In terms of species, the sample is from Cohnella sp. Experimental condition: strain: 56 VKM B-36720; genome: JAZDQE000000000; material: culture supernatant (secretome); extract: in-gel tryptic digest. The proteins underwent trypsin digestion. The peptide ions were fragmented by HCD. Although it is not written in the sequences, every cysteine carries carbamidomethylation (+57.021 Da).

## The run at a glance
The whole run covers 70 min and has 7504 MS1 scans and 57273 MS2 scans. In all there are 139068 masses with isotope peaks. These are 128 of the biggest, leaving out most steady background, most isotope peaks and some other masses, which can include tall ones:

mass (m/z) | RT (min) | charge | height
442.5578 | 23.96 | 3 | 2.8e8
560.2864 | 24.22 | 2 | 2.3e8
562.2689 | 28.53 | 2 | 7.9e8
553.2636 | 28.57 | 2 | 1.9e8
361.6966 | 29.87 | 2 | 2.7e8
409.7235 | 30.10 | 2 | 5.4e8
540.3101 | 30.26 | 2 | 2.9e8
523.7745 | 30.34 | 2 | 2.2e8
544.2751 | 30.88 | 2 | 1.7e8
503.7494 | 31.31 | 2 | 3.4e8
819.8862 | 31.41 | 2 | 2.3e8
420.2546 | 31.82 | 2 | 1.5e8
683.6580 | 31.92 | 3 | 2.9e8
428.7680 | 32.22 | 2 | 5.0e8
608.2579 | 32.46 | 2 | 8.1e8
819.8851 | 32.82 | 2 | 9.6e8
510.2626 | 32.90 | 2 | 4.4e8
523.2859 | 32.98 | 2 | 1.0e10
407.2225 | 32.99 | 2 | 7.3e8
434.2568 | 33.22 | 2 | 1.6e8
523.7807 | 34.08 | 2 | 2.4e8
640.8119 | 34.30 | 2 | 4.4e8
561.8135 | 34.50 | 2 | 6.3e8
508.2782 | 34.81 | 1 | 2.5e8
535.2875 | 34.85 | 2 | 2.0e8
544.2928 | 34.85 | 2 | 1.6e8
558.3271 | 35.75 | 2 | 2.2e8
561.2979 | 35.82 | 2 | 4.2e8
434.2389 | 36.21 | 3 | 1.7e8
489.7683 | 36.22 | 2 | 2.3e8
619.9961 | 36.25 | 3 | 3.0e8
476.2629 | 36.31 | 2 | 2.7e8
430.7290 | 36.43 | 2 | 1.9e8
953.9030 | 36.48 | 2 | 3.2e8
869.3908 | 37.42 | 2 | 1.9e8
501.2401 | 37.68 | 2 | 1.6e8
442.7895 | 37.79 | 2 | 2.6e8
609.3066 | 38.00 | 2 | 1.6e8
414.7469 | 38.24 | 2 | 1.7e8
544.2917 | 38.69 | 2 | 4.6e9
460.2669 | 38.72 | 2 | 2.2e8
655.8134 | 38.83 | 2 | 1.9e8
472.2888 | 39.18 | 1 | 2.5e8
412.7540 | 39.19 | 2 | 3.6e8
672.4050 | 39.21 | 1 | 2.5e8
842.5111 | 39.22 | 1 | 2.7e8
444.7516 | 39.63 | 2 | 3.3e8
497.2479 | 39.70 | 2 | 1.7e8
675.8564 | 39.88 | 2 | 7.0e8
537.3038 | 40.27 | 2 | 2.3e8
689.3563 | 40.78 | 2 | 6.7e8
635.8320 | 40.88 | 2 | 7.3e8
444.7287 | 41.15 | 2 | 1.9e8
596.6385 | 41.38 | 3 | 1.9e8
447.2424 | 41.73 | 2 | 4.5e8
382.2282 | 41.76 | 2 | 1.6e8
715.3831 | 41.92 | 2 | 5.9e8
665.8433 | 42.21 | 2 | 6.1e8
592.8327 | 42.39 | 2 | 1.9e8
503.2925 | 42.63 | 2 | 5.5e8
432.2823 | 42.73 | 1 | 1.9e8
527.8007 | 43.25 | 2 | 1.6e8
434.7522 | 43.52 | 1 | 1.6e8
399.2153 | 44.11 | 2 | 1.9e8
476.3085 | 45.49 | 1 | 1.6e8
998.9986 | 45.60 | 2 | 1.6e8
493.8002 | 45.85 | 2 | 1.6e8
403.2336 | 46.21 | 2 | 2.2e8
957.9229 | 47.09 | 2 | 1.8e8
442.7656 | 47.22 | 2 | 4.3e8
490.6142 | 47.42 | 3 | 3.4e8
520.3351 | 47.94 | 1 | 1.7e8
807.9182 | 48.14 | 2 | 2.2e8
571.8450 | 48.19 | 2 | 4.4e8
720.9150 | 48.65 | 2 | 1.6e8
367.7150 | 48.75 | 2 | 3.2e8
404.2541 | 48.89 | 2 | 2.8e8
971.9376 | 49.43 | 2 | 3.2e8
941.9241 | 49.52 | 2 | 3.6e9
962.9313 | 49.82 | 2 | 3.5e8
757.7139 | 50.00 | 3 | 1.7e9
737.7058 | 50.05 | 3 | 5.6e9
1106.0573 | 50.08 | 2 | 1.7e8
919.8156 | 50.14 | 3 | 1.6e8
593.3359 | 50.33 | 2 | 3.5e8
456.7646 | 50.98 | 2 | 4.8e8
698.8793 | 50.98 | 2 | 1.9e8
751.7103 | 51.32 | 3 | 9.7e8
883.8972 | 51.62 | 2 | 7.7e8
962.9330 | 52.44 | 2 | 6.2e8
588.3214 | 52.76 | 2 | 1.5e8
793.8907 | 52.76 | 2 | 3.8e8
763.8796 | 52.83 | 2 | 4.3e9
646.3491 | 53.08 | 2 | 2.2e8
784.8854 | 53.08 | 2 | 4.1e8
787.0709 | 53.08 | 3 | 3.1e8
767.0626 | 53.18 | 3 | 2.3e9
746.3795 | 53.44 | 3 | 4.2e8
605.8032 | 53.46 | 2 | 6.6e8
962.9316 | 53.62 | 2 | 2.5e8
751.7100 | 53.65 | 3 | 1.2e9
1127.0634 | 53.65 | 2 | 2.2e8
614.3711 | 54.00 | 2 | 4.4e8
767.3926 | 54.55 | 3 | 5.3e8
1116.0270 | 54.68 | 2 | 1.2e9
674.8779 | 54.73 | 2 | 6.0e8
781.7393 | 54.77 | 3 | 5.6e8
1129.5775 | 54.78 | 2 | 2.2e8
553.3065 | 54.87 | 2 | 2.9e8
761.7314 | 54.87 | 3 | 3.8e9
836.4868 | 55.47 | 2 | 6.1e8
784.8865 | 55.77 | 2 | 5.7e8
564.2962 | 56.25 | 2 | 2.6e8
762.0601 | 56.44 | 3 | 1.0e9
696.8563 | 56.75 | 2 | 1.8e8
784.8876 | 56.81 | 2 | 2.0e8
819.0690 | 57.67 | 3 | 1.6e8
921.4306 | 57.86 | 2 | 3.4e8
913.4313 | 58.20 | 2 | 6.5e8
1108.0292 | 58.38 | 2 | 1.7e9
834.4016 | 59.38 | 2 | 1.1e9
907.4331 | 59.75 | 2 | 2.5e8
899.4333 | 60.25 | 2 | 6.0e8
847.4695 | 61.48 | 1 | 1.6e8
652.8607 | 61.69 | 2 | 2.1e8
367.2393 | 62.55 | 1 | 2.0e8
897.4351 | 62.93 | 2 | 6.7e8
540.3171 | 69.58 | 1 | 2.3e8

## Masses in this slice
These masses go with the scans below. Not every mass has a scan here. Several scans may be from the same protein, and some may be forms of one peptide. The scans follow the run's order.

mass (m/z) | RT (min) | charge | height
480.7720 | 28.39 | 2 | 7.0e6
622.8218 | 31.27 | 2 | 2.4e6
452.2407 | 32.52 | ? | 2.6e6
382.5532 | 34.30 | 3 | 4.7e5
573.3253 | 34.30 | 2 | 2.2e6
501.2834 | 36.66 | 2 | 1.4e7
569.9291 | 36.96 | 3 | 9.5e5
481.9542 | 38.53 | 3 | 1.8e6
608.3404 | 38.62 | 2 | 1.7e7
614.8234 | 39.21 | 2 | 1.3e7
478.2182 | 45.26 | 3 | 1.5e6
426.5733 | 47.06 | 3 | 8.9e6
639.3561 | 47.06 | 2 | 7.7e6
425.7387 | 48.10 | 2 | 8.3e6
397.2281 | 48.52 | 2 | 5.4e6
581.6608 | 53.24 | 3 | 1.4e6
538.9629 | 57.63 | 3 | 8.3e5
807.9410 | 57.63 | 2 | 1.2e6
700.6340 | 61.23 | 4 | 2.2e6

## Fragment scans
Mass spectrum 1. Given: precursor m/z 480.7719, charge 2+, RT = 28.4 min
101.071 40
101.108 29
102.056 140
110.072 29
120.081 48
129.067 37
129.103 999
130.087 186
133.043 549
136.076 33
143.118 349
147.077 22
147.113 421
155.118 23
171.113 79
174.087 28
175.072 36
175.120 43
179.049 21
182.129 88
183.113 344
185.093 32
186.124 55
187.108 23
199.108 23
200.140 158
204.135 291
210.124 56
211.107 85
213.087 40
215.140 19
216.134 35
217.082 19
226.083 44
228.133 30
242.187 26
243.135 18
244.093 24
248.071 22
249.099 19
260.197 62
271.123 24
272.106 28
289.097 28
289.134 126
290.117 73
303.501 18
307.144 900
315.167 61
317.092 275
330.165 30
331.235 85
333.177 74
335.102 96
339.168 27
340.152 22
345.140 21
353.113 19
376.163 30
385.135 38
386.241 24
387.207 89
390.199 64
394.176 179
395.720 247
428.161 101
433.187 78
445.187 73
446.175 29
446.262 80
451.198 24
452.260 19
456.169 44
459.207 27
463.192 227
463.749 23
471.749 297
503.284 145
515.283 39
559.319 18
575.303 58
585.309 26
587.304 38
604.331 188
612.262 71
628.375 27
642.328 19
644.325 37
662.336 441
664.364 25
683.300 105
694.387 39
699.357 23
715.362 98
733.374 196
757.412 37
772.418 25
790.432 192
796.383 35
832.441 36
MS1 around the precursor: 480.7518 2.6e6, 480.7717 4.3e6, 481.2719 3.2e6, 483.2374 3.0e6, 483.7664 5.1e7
Match: GLKSEIEGK, probability 99%
Interpreted peaks:
| m/z | ion |
|---|---|
| 147.11 | y1 |
| 204.14 | y2 |
| 333.18 | y3 |
| 446.26 | y4 |
| 575.30 | y5 |
| 662.34 | y6 |
| 790.43 | y7 |
| 395.72 | y7++ |
| 452.26 | y8++ |
| 171.11 | b2 |
| 386.24 | b4 |
| 515.28 | b5 |
| 757.41 | b7 |
| 129.10 | y1-H2O |
| 130.09 | y1-NH3 |
| 186.12 | y2-H2O |
| 187.11 | y2-NH3 |
| 315.17 | y3-H2O |
| 644.33 | y6-H2O |
| 772.42 | y7-H2O |
| 387.21 | y7-NH3++ |
| 143.12 | a2 |
| 330.17 | internal SEI |
| 459.21 | internal SEIE |
| 101.11 | K immonium |
| 102.06 | E immonium |

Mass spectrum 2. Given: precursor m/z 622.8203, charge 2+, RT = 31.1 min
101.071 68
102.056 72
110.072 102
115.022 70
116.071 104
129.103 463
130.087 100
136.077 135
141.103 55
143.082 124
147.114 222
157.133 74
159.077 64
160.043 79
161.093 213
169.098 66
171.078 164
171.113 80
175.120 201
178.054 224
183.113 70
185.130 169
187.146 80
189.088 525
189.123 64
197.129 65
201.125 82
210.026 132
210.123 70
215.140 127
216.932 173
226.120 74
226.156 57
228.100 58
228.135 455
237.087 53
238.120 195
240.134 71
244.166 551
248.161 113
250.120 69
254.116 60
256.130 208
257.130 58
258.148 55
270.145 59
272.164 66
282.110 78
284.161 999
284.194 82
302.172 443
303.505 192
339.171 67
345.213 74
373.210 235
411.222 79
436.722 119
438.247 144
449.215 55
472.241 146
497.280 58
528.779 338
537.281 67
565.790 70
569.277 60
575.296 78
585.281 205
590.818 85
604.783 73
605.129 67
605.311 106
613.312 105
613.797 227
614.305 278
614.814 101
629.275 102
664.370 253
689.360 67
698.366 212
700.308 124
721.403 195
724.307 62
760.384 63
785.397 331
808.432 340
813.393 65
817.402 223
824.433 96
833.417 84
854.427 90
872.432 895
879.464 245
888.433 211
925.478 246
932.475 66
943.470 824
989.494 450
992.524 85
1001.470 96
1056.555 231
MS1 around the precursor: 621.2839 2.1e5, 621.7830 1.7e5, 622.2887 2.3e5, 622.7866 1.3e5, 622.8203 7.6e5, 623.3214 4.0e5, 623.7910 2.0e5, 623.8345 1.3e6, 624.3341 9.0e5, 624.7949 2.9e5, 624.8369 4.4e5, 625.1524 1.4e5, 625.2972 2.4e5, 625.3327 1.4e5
Match: STLASSIM(ox)GHPK, probability 99%
Interpreted peaks:
| m/z | ion |
|---|---|
| 147.11 | y1 |
| 244.17 | y2 |
| 438.25 | y4 |
| 585.28 | y5 |
| 698.37 | y6 |
| 785.40 | y7 |
| 872.43 | y8 |
| 436.72 | y8++ |
| 943.47 | y9 |
| 472.24 | y9++ |
| 1056.56 | y10 |
| 528.78 | y10++ |
| 189.09 | b2 |
| 302.17 | b3 |
| 373.21 | b4 |
| 1001.47 | b10 |
| 129.10 | y1-H2O |
| 130.09 | y1-NH3 |
| 226.16 | y2-H2O |
| 721.40 | y7-CH4SO |
| 808.43 | y8-CH4SO |
| 854.43 | y8-H2O |
| 171.08 | b2-H2O |
| 284.16 | b3-H2O |
| 161.09 | a2 |
| 345.21 | a4 |
| 590.82 | precursor-CH4SO++ |
| 614.31 | precursor-NH3++ |
| 157.13 | internal LA-CO |
| 159.08 | internal AS |
| 183.11 | internal SI-H2O |
| 185.13 | internal LA |
| 187.15 | internal TL-CO |
| 197.13 | internal TL-H2O |
| 201.13 | internal SI |
| 215.14 | internal TL |
| 110.07 | H immonium |

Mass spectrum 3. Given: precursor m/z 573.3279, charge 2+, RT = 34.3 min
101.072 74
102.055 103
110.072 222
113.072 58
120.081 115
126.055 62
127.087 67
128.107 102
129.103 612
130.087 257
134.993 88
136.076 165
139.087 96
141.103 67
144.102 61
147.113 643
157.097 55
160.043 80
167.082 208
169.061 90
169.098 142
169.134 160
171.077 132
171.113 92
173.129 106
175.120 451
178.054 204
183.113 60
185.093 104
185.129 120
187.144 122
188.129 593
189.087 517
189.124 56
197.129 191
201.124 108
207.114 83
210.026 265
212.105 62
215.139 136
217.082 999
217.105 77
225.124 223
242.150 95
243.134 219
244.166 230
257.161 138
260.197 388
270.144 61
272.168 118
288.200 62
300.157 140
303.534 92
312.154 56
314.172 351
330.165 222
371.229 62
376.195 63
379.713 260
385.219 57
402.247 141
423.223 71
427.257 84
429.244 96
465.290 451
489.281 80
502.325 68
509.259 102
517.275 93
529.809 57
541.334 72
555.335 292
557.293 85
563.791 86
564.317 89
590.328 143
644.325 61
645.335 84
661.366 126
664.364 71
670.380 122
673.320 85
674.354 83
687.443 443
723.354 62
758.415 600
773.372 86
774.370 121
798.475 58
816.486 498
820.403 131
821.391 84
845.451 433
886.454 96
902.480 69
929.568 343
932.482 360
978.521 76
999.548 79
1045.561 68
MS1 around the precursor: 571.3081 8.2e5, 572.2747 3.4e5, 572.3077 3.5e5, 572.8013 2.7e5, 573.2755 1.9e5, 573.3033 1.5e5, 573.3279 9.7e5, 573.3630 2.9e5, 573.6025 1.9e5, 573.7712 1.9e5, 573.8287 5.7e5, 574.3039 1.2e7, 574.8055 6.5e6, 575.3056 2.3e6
Match: SEIEGKEILK, probability 99%
Interpreted peaks:
| m/z | ion |
|---|---|
| 147.11 | y1 |
| 260.20 | y2 |
| 502.33 | y4 |
| 687.44 | y6 |
| 816.49 | y7 |
| 929.57 | y8 |
| 465.29 | y8++ |
| 529.81 | y9++ |
| 217.08 | b2 |
| 330.17 | b3 |
| 644.33 | b6 |
| 773.37 | b7 |
| 886.45 | b8 |
| 999.55 | b9 |
| 129.10 | y1-H2O |
| 130.09 | y1-NH3 |
| 798.48 | y7-H2O |
| 312.15 | b3-H2O |
| 189.09 | a2 |
| 564.32 | precursor-H2O++ |
| 300.16 | internal IEG |
| 371.23 | internal KEI |
| 102.06 | E immonium |

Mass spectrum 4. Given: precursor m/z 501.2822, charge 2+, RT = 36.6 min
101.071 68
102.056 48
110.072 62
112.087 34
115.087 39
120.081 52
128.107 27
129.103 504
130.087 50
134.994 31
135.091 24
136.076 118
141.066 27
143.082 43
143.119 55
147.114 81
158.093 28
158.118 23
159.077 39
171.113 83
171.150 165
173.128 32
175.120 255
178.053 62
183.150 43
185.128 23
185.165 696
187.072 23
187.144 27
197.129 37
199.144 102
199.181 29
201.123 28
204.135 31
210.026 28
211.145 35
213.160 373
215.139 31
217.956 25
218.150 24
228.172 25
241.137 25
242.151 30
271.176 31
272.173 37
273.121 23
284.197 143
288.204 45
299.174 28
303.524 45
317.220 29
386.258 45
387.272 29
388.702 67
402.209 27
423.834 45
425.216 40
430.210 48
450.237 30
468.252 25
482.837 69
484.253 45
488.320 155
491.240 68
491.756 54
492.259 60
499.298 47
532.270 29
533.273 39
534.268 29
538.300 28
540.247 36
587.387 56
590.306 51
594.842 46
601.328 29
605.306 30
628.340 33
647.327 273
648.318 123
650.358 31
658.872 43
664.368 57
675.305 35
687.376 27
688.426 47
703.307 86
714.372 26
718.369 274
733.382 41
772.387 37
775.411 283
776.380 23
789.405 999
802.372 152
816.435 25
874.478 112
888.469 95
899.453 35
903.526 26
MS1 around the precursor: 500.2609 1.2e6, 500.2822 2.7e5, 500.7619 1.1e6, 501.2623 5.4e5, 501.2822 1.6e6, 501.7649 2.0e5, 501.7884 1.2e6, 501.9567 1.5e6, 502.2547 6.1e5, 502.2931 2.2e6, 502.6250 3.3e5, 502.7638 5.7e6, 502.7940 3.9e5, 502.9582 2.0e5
Match: IVAAGVNAMR, probability 95%
Interpreted peaks:
| m/z | ion |
|---|---|
| 175.12 | y1 |
| 491.24 | y4 |
| 590.31 | y5 |
| 647.33 | y6 |
| 718.37 | y7 |
| 789.41 | y8 |
| 888.47 | y9 |
| 213.16 | b2 |
| 284.20 | b3 |
| 158.09 | y1-NH3 |
| 772.39 | y8-NH3 |
| 185.17 | a2 |
| 115.09 | internal AA-CO |
| 143.08 | internal AA |
| 143.12 | internal VA-CO |
| 171.11 | internal VA |
| 242.15 | internal VAA |
| 299.17 | internal VAAG |
| 112.09 | R-NH3 immonium |

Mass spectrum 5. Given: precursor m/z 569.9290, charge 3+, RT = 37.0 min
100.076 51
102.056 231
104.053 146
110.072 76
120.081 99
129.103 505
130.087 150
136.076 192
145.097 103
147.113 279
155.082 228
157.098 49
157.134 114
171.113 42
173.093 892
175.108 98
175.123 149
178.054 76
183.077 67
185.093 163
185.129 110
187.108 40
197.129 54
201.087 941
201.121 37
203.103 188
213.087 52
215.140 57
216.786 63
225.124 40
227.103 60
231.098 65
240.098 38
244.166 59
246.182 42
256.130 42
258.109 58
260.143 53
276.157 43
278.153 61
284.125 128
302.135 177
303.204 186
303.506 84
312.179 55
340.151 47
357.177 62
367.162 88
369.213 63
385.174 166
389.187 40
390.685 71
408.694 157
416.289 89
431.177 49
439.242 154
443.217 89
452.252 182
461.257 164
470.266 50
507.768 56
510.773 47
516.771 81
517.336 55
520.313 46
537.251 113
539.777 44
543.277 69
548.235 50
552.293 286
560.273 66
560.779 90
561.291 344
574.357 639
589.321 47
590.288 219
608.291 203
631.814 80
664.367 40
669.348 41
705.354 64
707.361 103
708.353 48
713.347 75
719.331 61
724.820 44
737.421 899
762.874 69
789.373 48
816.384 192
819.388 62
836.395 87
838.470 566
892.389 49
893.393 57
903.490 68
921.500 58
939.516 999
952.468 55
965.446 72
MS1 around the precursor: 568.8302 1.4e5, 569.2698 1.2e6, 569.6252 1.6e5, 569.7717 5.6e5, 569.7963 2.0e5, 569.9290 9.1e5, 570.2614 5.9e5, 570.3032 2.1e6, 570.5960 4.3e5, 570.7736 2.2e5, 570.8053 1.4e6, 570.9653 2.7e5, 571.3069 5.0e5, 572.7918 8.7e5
Match: MKELEM(ox)NPEFMHR, probability 90%
Interpreted peaks:
| m/z | ion |
|---|---|
| 312.18 | y2 |
| 443.22 | y3 |
| 590.29 | y4 |
| 719.33 | y5 |
| 816.38 | y6 |
| 408.69 | y6++ |
| 724.82 | y11++ |
| 260.14 | b2 |
| 389.19 | b3 |
| 892.39 | b7 |
| 102.06 | E immonium |
| 104.05 | M immonium |
| 110.07 | H immonium |
| 120.08 | F immonium |

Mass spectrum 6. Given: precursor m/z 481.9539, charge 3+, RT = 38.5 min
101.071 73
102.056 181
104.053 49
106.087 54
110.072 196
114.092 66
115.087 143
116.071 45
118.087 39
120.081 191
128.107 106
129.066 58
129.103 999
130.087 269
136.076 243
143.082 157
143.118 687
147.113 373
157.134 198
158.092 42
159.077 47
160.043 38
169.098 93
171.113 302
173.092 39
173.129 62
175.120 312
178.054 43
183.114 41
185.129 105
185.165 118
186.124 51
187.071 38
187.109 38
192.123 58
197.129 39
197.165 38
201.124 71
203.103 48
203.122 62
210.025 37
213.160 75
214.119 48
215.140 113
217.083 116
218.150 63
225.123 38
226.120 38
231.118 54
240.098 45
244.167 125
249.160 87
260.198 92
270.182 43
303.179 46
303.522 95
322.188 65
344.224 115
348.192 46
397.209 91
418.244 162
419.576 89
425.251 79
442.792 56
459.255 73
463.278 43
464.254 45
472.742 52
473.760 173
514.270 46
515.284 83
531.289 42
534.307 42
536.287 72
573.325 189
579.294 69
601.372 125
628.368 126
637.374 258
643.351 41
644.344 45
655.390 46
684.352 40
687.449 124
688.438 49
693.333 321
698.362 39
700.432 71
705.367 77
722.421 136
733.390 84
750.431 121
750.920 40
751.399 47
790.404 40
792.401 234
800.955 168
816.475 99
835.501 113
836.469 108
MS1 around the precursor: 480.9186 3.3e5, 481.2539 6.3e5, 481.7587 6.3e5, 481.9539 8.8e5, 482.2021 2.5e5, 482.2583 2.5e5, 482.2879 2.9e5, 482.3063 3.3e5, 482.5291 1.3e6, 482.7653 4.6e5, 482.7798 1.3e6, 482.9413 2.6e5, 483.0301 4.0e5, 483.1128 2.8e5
Against scan 3, this peptide measures about 298.20 Da heavier. The peaks in common include that scan's y1, y2 and y6. Shifted by that mass: that scan's b2 to 515.28 (b5 here), b3 to 628.37 (b6 here).
Match: GLKSEIEGKEILK, probability 99%
Interpreted peaks:
| m/z | ion |
|---|---|
| 147.11 | y1 |
| 260.20 | y2 |
| 687.45 | y6 |
| 344.22 | y6++ |
| 573.33 | y10++ |
| 637.37 | y11++ |
| 425.25 | y11+++ |
| 171.11 | b2 |
| 515.28 | b5 |
| 628.37 | b6 |
| 536.29 | b10++ |
| 129.10 | y1-H2O |
| 130.09 | y1-NH3 |
| 143.12 | a2 |
| 722.42 | precursor++ |
| 102.06 | E immonium |

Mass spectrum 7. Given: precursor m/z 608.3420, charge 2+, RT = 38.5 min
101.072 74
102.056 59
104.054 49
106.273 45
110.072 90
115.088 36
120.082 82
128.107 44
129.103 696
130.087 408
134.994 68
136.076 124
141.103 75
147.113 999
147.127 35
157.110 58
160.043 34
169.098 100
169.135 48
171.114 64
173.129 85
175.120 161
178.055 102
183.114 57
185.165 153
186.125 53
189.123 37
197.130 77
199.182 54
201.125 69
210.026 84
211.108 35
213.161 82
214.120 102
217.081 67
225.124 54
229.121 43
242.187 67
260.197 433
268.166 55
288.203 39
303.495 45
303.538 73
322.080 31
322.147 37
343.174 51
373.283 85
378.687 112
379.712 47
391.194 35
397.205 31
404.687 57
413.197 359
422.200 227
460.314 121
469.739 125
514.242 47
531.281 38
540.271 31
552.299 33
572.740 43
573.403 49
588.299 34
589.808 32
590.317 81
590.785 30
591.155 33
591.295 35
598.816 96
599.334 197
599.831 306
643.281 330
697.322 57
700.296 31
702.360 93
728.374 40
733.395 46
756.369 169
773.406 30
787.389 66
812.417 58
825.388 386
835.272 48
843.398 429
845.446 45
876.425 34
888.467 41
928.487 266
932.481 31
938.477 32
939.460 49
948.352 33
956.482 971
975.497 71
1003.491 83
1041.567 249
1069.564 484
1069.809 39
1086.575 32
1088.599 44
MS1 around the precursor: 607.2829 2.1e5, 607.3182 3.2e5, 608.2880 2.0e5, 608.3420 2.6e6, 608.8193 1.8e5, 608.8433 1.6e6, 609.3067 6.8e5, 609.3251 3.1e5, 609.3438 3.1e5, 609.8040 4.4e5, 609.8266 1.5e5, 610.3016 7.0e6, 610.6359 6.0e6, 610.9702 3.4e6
Match: RGEGNEISLIK, probability 99%
Interpreted peaks:
| m/z | ion |
|---|---|
| 147.11 | y1 |
| 260.20 | y2 |
| 373.28 | y3 |
| 460.31 | y4 |
| 573.40 | y5 |
| 343.17 | b3 |
| 514.24 | b5 |
| 643.28 | b6 |
| 322.15 | b6++ |
| 756.37 | b7 |
| 378.69 | b7++ |
| 843.40 | b8 |
| 422.20 | b8++ |
| 956.48 | b9 |
| 1069.56 | b10 |
| 129.10 | y1-H2O |
| 130.09 | y1-NH3 |
| 242.19 | y2-H2O |
| 1041.57 | y10-H2O |
| 825.39 | b8-H2O |
| 413.20 | b8-H2O++ |
| 938.48 | b9-H2O |
| 939.46 | b9-NH3 |
| 469.74 | b9-H2O++ |
| 728.37 | a7 |
| 928.49 | a9 |
| 599.33 | precursor-H2O++ |
| 599.83 | precursor-NH3++ |
| 173.13 | internal IS-CO |
| 183.11 | internal IS-H2O |
| 201.13 | internal IS |
| 102.06 | E immonium |

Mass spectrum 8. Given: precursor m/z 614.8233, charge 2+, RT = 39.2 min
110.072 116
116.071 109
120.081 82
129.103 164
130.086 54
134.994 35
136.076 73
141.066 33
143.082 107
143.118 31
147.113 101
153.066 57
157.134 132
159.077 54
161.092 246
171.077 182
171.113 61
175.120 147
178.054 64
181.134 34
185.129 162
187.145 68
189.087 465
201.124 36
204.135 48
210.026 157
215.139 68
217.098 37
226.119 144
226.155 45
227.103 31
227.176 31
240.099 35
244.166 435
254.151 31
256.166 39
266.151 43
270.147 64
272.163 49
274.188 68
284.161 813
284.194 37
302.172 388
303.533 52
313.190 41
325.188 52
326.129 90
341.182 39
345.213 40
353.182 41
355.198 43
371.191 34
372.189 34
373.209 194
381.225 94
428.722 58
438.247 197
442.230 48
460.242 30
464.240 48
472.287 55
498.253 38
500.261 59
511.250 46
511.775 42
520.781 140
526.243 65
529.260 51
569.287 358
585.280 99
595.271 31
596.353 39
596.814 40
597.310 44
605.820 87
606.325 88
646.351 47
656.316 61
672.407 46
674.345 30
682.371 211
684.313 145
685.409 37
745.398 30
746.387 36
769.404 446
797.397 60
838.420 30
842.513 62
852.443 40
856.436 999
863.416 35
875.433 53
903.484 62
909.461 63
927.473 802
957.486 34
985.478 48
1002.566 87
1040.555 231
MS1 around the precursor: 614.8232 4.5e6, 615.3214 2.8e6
Relative to scan 2, the neutral mass is about 15.99 Da lighter. The peaks in common include that scan's b2, b3, b4, y1, y2 and y4. Moved by the same mass: that scan's b10 to 985.48, y5 to 569.29, y6 to 682.37, y7 to 769.40, y8 to 856.44.
Match: STLASSIMGHPK, probability 99%
Interpreted peaks:
| m/z | ion |
|---|---|
| 147.11 | y1 |
| 244.17 | y2 |
| 381.23 | y3 |
| 438.25 | y4 |
| 569.29 | y5 |
| 682.37 | y6 |
| 769.40 | y7 |
| 856.44 | y8 |
| 428.72 | y8++ |
| 927.47 | y9 |
| 464.24 | y9++ |
| 1040.56 | y10 |
| 520.78 | y10++ |
| 189.09 | b2 |
| 302.17 | b3 |
| 373.21 | b4 |
| 460.24 | b5 |
| 985.48 | b10 |
| 129.10 | y1-H2O |
| 130.09 | y1-NH3 |
| 226.16 | y2-H2O |
| 838.42 | y8-H2O |
| 909.46 | y9-H2O |
| 511.78 | y10-H2O++ |
| 171.08 | b2-H2O |
| 284.16 | b3-H2O |
| 355.20 | b4-H2O |
| 442.23 | b5-H2O |
| 529.26 | b6-H2O |
| 161.09 | a2 |
| 345.21 | a4 |
| 957.49 | a10 |
| 605.82 | precursor-H2O++ |
| 141.07 | internal AS-H2O |
| 157.13 | internal LA-CO |
| 159.08 | internal AS |
| 185.13 | internal LA |
| 187.15 | internal TL-CO |
| 201.12 | internal SI |
| 215.14 | internal TL |
| 254.15 | internal LAS-H2O |
| 272.16 | internal LAS |
| 326.13 | internal MGH |
| 110.07 | H immonium |
| 606.33 | precursor-H2O++ isotope |

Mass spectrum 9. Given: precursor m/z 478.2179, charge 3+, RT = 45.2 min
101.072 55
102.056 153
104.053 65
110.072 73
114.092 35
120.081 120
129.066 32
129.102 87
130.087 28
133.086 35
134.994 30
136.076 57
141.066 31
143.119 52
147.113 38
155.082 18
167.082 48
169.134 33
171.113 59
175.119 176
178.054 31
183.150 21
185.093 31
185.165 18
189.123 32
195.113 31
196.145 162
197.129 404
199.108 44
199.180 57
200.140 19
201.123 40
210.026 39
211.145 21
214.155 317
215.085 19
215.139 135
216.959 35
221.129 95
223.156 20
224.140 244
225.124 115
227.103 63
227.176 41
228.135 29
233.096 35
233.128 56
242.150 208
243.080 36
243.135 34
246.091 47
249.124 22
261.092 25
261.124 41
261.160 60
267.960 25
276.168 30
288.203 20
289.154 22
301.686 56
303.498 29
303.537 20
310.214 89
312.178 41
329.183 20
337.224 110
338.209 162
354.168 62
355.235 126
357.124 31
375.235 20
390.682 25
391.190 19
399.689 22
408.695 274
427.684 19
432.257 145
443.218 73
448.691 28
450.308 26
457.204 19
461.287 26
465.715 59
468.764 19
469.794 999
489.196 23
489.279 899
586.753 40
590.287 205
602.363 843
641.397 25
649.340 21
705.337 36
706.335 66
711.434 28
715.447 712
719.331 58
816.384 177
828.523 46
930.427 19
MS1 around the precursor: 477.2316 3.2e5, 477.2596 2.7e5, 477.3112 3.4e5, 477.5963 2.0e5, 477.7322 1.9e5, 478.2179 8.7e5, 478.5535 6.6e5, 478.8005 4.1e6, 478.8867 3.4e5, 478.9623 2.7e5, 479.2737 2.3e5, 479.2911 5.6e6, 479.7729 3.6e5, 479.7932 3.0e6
Against scan 5, this peptide measures about 275.13 Da lighter. The peaks in common include scan 5's y2, y3, y4, y5, y6 and y6++.
Match: ELEMNPEFMHR, probability 99%
Interpreted peaks:
| m/z | ion |
|---|---|
| 175.12 | y1 |
| 312.18 | y2 |
| 443.22 | y3 |
| 590.29 | y4 |
| 719.33 | y5 |
| 816.38 | y6 |
| 408.70 | y6++ |
| 930.43 | y7 |
| 465.72 | y7++ |
| 243.14 | b2 |
| 399.69 | y6-H2O++ |
| 457.20 | y7-NH3++ |
| 586.75 | y9-H2O++ |
| 225.12 | b2-H2O |
| 354.17 | b3-H2O |
| 102.06 | a1 |
| 215.14 | a2 |
| 104.05 | M immonium |
| 110.07 | H immonium |
| 120.08 | F immonium |

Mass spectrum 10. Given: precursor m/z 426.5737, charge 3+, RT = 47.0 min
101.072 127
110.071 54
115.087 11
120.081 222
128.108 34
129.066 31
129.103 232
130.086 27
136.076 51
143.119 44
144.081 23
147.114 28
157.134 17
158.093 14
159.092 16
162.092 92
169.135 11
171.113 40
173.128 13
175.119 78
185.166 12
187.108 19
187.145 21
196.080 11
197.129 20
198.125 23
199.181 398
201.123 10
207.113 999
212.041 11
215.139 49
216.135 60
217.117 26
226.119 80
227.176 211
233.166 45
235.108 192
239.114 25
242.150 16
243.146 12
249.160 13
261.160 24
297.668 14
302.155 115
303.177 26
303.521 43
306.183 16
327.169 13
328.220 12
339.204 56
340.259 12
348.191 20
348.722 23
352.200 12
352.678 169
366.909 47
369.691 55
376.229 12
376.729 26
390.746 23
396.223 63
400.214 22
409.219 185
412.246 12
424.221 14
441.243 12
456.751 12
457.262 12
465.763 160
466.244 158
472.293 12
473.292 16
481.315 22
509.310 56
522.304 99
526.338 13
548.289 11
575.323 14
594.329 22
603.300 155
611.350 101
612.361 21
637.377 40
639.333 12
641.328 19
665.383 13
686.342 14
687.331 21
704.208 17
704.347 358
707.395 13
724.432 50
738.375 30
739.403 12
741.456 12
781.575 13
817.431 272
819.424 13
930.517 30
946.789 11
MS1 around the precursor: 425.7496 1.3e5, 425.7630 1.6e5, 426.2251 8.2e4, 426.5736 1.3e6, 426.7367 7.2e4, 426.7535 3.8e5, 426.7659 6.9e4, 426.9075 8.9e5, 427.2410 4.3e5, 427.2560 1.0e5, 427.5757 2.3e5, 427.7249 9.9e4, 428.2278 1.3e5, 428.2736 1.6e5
Match: SFLIITHYQR, probability 99%
Interpreted peaks:
| m/z | ion |
|---|---|
| 175.12 | y1 |
| 303.18 | y2 |
| 466.24 | y3 |
| 603.30 | y4 |
| 302.16 | y4++ |
| 704.35 | y5 |
| 352.68 | y5++ |
| 817.43 | y6 |
| 409.22 | y6++ |
| 930.52 | y7 |
| 465.76 | y7++ |
| 522.30 | y8++ |
| 235.11 | b2 |
| 348.19 | b3 |
| 158.09 | y1-NH3 |
| 686.34 | y5-H2O |
| 400.21 | y6-H2O++ |
| 207.11 | a2 |
| 187.15 | internal IT-CO |
| 197.13 | internal IT-H2O |
| 199.18 | internal LI-CO |
| 215.14 | internal IT |
| 227.18 | internal LI |
| 233.17 | internal FL-CO |
| 239.11 | internal TH |
| 261.16 | internal FL |
| 340.26 | internal LII |
| 352.20 | internal ITH |
| 101.07 | Q immonium |
| 110.07 | H immonium |
| 120.08 | F immonium |
| 136.08 | Y immonium |

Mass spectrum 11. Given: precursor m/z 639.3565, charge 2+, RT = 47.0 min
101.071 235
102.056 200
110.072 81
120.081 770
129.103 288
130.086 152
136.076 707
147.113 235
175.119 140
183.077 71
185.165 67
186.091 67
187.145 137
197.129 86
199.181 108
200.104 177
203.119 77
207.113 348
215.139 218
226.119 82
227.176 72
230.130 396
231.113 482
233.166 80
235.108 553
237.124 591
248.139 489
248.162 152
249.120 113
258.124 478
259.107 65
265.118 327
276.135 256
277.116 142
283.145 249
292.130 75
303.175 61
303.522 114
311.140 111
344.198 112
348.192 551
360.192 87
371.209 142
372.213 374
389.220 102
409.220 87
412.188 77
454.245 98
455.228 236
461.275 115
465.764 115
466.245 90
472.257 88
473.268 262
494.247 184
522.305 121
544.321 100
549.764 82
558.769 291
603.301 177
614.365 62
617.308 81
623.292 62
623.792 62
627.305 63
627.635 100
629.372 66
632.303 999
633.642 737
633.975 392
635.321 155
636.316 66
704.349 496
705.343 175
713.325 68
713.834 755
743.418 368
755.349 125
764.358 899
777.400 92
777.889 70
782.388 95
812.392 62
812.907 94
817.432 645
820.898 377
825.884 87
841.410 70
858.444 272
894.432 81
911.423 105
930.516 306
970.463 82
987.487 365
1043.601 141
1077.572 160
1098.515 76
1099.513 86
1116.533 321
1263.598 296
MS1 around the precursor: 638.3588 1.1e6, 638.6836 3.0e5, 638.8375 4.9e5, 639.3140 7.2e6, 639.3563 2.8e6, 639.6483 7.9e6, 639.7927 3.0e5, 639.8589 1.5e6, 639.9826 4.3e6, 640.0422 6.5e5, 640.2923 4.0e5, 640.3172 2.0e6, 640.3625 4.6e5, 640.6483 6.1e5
Same neutral mass as scan 10, at another charge and at about the same time. Shared peaks include scan 10's y3, y4, y5, y6, y6++, y7, y7++ and y8++.
Match: SFLIITHYQR, probability 99%
Interpreted peaks:
| m/z | ion |
|---|---|
| 175.12 | y1 |
| 303.18 | y2 |
| 466.25 | y3 |
| 603.30 | y4 |
| 704.35 | y5 |
| 817.43 | y6 |
| 409.22 | y6++ |
| 930.52 | y7 |
| 465.76 | y7++ |
| 1043.60 | y8 |
| 522.31 | y8++ |
| 235.11 | b2 |
| 348.19 | b3 |
| 461.28 | b4 |
| 207.11 | a2 |
| 101.07 | Q immonium |
| 110.07 | H immonium |
| 120.08 | F immonium |
| 136.08 | Y immonium |

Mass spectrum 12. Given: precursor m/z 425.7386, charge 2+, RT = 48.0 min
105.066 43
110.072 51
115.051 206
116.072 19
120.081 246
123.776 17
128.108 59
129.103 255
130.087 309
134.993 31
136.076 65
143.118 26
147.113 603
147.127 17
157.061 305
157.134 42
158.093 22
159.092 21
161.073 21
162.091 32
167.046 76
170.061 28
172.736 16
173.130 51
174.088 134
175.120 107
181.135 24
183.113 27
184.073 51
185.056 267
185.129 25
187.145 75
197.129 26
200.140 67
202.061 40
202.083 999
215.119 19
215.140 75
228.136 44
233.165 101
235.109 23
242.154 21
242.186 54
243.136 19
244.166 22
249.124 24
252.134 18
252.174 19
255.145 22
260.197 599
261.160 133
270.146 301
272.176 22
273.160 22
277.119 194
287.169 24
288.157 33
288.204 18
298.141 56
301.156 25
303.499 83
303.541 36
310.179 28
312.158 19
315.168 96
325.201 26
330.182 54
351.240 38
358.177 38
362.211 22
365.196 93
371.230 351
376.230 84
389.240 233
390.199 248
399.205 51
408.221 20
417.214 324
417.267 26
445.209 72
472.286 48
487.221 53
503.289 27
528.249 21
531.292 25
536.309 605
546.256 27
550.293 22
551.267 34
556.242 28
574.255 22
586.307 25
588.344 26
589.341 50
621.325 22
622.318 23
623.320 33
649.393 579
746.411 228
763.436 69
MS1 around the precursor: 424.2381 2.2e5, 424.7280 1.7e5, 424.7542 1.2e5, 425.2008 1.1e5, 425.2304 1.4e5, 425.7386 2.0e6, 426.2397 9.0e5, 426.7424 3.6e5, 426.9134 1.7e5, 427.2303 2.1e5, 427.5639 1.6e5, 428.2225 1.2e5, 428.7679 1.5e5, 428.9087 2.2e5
Match: SNLFEIK, probability 99%
Interpreted peaks:
| m/z | ion |
|---|---|
| 147.11 | y1 |
| 260.20 | y2 |
| 389.24 | y3 |
| 536.31 | y4 |
| 649.39 | y5 |
| 325.20 | y5++ |
| 763.44 | y6 |
| 202.08 | b2 |
| 315.17 | b3 |
| 129.10 | y1-H2O |
| 130.09 | y1-NH3 |
| 242.19 | y2-H2O |
| 371.23 | y3-H2O |
| 746.41 | y6-NH3 |
| 184.07 | b2-H2O |
| 185.06 | b2-NH3 |
| 298.14 | b3-NH3 |
| 445.21 | b4-NH3 |
| 574.26 | b5-NH3 |
| 174.09 | a2 |
| 287.17 | a3 |
| 200.14 | internal NL-CO |
| 215.14 | internal EI-CO |
| 228.14 | internal NL |
| 233.17 | internal LF-CO |
| 243.14 | internal EI |
| 249.12 | internal FE-CO |
| 261.16 | internal LF |
| 277.12 | internal FE |
| 503.29 | internal LFEI |
| 120.08 | F immonium |

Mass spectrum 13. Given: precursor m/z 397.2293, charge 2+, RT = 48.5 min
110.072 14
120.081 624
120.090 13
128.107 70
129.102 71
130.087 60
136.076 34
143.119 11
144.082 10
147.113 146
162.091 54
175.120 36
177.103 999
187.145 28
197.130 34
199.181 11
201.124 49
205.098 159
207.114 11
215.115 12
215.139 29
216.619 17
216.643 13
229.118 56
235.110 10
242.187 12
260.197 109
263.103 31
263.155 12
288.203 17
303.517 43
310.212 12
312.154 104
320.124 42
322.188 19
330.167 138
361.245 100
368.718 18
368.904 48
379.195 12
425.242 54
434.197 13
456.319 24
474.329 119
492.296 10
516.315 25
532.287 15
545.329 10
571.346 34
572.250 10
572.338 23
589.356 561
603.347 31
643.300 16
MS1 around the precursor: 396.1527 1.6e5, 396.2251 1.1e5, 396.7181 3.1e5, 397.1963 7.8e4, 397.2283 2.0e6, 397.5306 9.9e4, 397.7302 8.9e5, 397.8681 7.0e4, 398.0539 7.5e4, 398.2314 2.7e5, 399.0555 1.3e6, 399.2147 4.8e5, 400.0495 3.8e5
Match: GFDLTIK, probability 99%
Interpreted peaks:
| m/z | ion |
|---|---|
| 147.11 | y1 |
| 260.20 | y2 |
| 361.25 | y3 |
| 474.33 | y4 |
| 589.36 | y5 |
| 368.72 | y6++ |
| 205.10 | b2 |
| 320.12 | b3 |
| 129.10 | y1-H2O |
| 130.09 | y1-NH3 |
| 242.19 | y2-H2O |
| 456.32 | y4-H2O |
| 571.35 | y5-H2O |
| 177.10 | a2 |
| 187.15 | internal LT-CO |
| 197.13 | internal LT-H2O |
| 201.12 | internal DL-CO |
| 215.14 | internal LT |
| 229.12 | internal DL |
| 235.11 | internal FD-CO |
| 263.10 | internal FD |
| 312.15 | internal DLT-H2O |
| 330.17 | internal DLT |
| 120.08 | F immonium |

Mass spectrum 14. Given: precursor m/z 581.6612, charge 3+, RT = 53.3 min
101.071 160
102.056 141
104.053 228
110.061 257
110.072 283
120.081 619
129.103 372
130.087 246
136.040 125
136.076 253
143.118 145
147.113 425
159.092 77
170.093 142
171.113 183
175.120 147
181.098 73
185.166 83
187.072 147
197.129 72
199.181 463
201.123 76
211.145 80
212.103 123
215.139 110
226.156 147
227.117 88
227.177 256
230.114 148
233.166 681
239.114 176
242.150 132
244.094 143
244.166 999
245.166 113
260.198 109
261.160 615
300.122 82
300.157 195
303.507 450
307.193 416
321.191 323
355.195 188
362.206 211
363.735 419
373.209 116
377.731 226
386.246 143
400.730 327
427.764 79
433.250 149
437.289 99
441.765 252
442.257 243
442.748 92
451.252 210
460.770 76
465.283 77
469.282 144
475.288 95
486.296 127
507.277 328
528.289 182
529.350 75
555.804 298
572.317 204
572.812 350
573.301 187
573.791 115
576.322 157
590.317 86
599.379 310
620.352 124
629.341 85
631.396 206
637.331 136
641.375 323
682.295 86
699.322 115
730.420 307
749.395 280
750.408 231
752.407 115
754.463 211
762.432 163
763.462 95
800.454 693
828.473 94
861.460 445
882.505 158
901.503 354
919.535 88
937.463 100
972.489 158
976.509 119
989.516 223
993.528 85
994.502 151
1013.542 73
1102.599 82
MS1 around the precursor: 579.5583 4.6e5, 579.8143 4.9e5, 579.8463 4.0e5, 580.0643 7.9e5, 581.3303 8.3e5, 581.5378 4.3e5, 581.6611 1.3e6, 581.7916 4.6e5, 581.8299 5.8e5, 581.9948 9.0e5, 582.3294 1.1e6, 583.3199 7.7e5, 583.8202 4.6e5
Match: KRNEILQMMLLEPK, probability 99%
Interpreted peaks:
| m/z | ion |
|---|---|
| 147.11 | y1 |
| 244.17 | y2 |
| 373.21 | y3 |
| 486.30 | y4 |
| 599.38 | y5 |
| 730.42 | y6 |
| 861.46 | y7 |
| 989.52 | y8 |
| 1102.60 | y9 |
| 528.29 | b4 |
| 641.38 | b5 |
| 321.19 | b5++ |
| 754.46 | b6 |
| 377.73 | b6++ |
| 882.51 | b7 |
| 441.77 | b7++ |
| 1013.54 | b8 |
| 507.28 | b8++ |
| 572.81 | b9++ |
| 629.34 | b10++ |
| 750.41 | b12++ |
| 129.10 | y1-H2O |
| 130.09 | y1-NH3 |
| 226.16 | y2-H2O |
| 355.20 | y3-H2O |
| 972.49 | y8-NH3 |
| 433.25 | b7-NH3++ |
| 101.07 | Q immonium |
| 102.06 | E immonium |
| 104.05 | M immonium |

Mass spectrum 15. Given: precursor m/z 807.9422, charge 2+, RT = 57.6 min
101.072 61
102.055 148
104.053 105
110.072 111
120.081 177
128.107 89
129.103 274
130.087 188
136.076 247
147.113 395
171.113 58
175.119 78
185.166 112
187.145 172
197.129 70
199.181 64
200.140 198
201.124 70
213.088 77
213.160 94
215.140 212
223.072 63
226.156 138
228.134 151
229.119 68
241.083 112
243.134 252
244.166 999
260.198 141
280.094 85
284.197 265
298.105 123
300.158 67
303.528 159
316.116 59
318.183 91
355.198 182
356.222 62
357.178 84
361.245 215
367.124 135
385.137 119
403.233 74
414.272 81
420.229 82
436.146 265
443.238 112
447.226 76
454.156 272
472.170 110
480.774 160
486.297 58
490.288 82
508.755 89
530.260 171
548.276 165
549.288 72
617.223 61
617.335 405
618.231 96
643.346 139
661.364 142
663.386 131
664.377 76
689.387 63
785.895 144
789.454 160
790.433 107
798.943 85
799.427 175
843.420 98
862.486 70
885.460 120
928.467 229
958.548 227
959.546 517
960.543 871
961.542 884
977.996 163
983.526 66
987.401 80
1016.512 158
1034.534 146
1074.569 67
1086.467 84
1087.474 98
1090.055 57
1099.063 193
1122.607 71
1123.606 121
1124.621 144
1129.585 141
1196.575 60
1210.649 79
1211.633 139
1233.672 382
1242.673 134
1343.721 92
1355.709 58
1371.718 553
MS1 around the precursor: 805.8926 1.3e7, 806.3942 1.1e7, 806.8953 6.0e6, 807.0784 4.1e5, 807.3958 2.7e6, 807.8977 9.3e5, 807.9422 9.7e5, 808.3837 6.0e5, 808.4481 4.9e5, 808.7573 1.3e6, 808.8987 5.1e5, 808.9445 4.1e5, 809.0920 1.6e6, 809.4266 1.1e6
Relative to scan 14, this peptide measures about 128.09 Da lighter. The peaks in common include that scan's y1, y2 and y4. Moved by the same mass, divided by the ion's charge: that scan's b8 to 885.46 (b7 here), b8++ to 443.24 (b7++ here), b9++ to 508.76 (b8++ here).
Match: RNEILQMMLLEPK, probability 99%
Interpreted peaks:
| m/z | ion |
|---|---|
| 147.11 | y1 |
| 244.17 | y2 |
| 486.30 | y4 |
| 885.46 | b7 |
| 443.24 | b7++ |
| 1016.51 | b8 |
| 508.76 | b8++ |
| 1129.59 | b9 |
| 1242.67 | b10 |
| 1371.72 | b11 |
| 129.10 | y1-H2O |
| 130.09 | y1-NH3 |
| 226.16 | y2-H2O |
| 355.20 | y3-H2O |
| 1343.72 | a11 |
| 798.94 | precursor-H2O++ |
| 799.43 | precursor-NH3++ |
| 357.18 | internal NEI |
| 101.07 | Q immonium |
| 102.06 | E immonium |
| 104.05 | M immonium |

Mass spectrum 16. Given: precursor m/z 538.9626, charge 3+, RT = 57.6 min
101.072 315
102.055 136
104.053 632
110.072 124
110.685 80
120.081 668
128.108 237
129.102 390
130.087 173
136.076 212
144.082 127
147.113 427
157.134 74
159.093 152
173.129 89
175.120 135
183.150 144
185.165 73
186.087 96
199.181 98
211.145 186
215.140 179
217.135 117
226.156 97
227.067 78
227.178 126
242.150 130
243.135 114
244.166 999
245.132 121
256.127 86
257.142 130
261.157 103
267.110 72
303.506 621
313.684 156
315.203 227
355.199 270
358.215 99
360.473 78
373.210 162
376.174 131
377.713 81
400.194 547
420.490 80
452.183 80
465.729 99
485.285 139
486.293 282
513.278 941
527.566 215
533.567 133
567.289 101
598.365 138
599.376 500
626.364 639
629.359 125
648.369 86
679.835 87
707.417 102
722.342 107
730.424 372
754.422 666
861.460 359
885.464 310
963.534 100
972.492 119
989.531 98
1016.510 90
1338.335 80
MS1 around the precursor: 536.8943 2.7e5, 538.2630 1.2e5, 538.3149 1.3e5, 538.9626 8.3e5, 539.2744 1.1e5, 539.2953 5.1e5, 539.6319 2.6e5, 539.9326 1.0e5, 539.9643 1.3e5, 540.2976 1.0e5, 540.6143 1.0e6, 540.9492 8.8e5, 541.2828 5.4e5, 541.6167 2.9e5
Same neutral mass as scan 15, in a different charge state and at about the same time. Recurring here: scan 15's b7, b8, y1, y2 and y4.
Match: RNEILQMMLLEPK, probability 99%
Interpreted peaks:
| m/z | ion |
|---|---|
| 147.11 | y1 |
| 244.17 | y2 |
| 373.21 | y3 |
| 486.29 | y4 |
| 599.38 | y5 |
| 730.42 | y6 |
| 861.46 | y7 |
| 989.53 | y8 |
| 400.19 | b3 |
| 513.28 | b4 |
| 257.14 | b4++ |
| 626.36 | b5 |
| 313.68 | b5++ |
| 754.42 | b6 |
| 377.71 | b6++ |
| 885.46 | b7 |
| 1016.51 | b8 |
| 129.10 | y1-H2O |
| 130.09 | y1-NH3 |
| 226.16 | y2-H2O |
| 355.20 | y3-H2O |
| 972.49 | y8-NH3 |
| 485.29 | a4 |
| 598.37 | a5 |
| 215.14 | internal EI-CO |
| 242.15 | internal LQ |
| 243.14 | internal EI |
| 245.13 | internal ML |
| 358.22 | internal MLL |
| 376.17 | internal MML |
| 101.07 | Q immonium |
| 102.06 | E immonium |
| 104.05 | M immonium |

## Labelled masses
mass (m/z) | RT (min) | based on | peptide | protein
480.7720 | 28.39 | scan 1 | GLKSEIEGK | sufC
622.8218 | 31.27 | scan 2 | STLASSIM(ox)GHPK | sufC
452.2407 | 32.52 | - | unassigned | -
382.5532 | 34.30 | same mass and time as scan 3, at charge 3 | SEIEGKEILK | sufC
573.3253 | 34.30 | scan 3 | SEIEGKEILK | sufC
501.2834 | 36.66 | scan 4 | IVAAGVNAMR | sufC
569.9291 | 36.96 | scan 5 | MKELEM(ox)NPEFMHR | sufC
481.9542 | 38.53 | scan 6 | GLKSEIEGKEILK | sufC
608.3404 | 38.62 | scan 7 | RGEGNEISLIK | sufC
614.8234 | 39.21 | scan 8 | STLASSIMGHPK | sufC
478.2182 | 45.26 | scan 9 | ELEMNPEFMHR | sufC
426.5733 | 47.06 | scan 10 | SFLIITHYQR | sufC
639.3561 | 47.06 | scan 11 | SFLIITHYQR | sufC
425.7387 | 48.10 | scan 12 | SNLFEIK | sufC
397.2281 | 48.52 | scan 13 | GFDLTIK | sufC
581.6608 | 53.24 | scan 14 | KRNEILQMMLLEPK | sufC
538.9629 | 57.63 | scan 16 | RNEILQMMLLEPK | sufC
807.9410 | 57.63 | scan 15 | RNEILQMMLLEPK | sufC
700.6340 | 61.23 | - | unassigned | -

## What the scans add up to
- Scans 1, 2, 3, 4, 5, 6, 7, 8, 9, 10, 11, 12, 13, 14, 15 and 16: 13 peptides of Fe-S cluster assembly ATPase SufC (sufC, A0ABT6TFQ2, Cohnella hashimotonis). These scans cover residues 2-28, 44-55, 110-120, 129-141, 153-166, 184-193 and 198-207 of its 259 residues.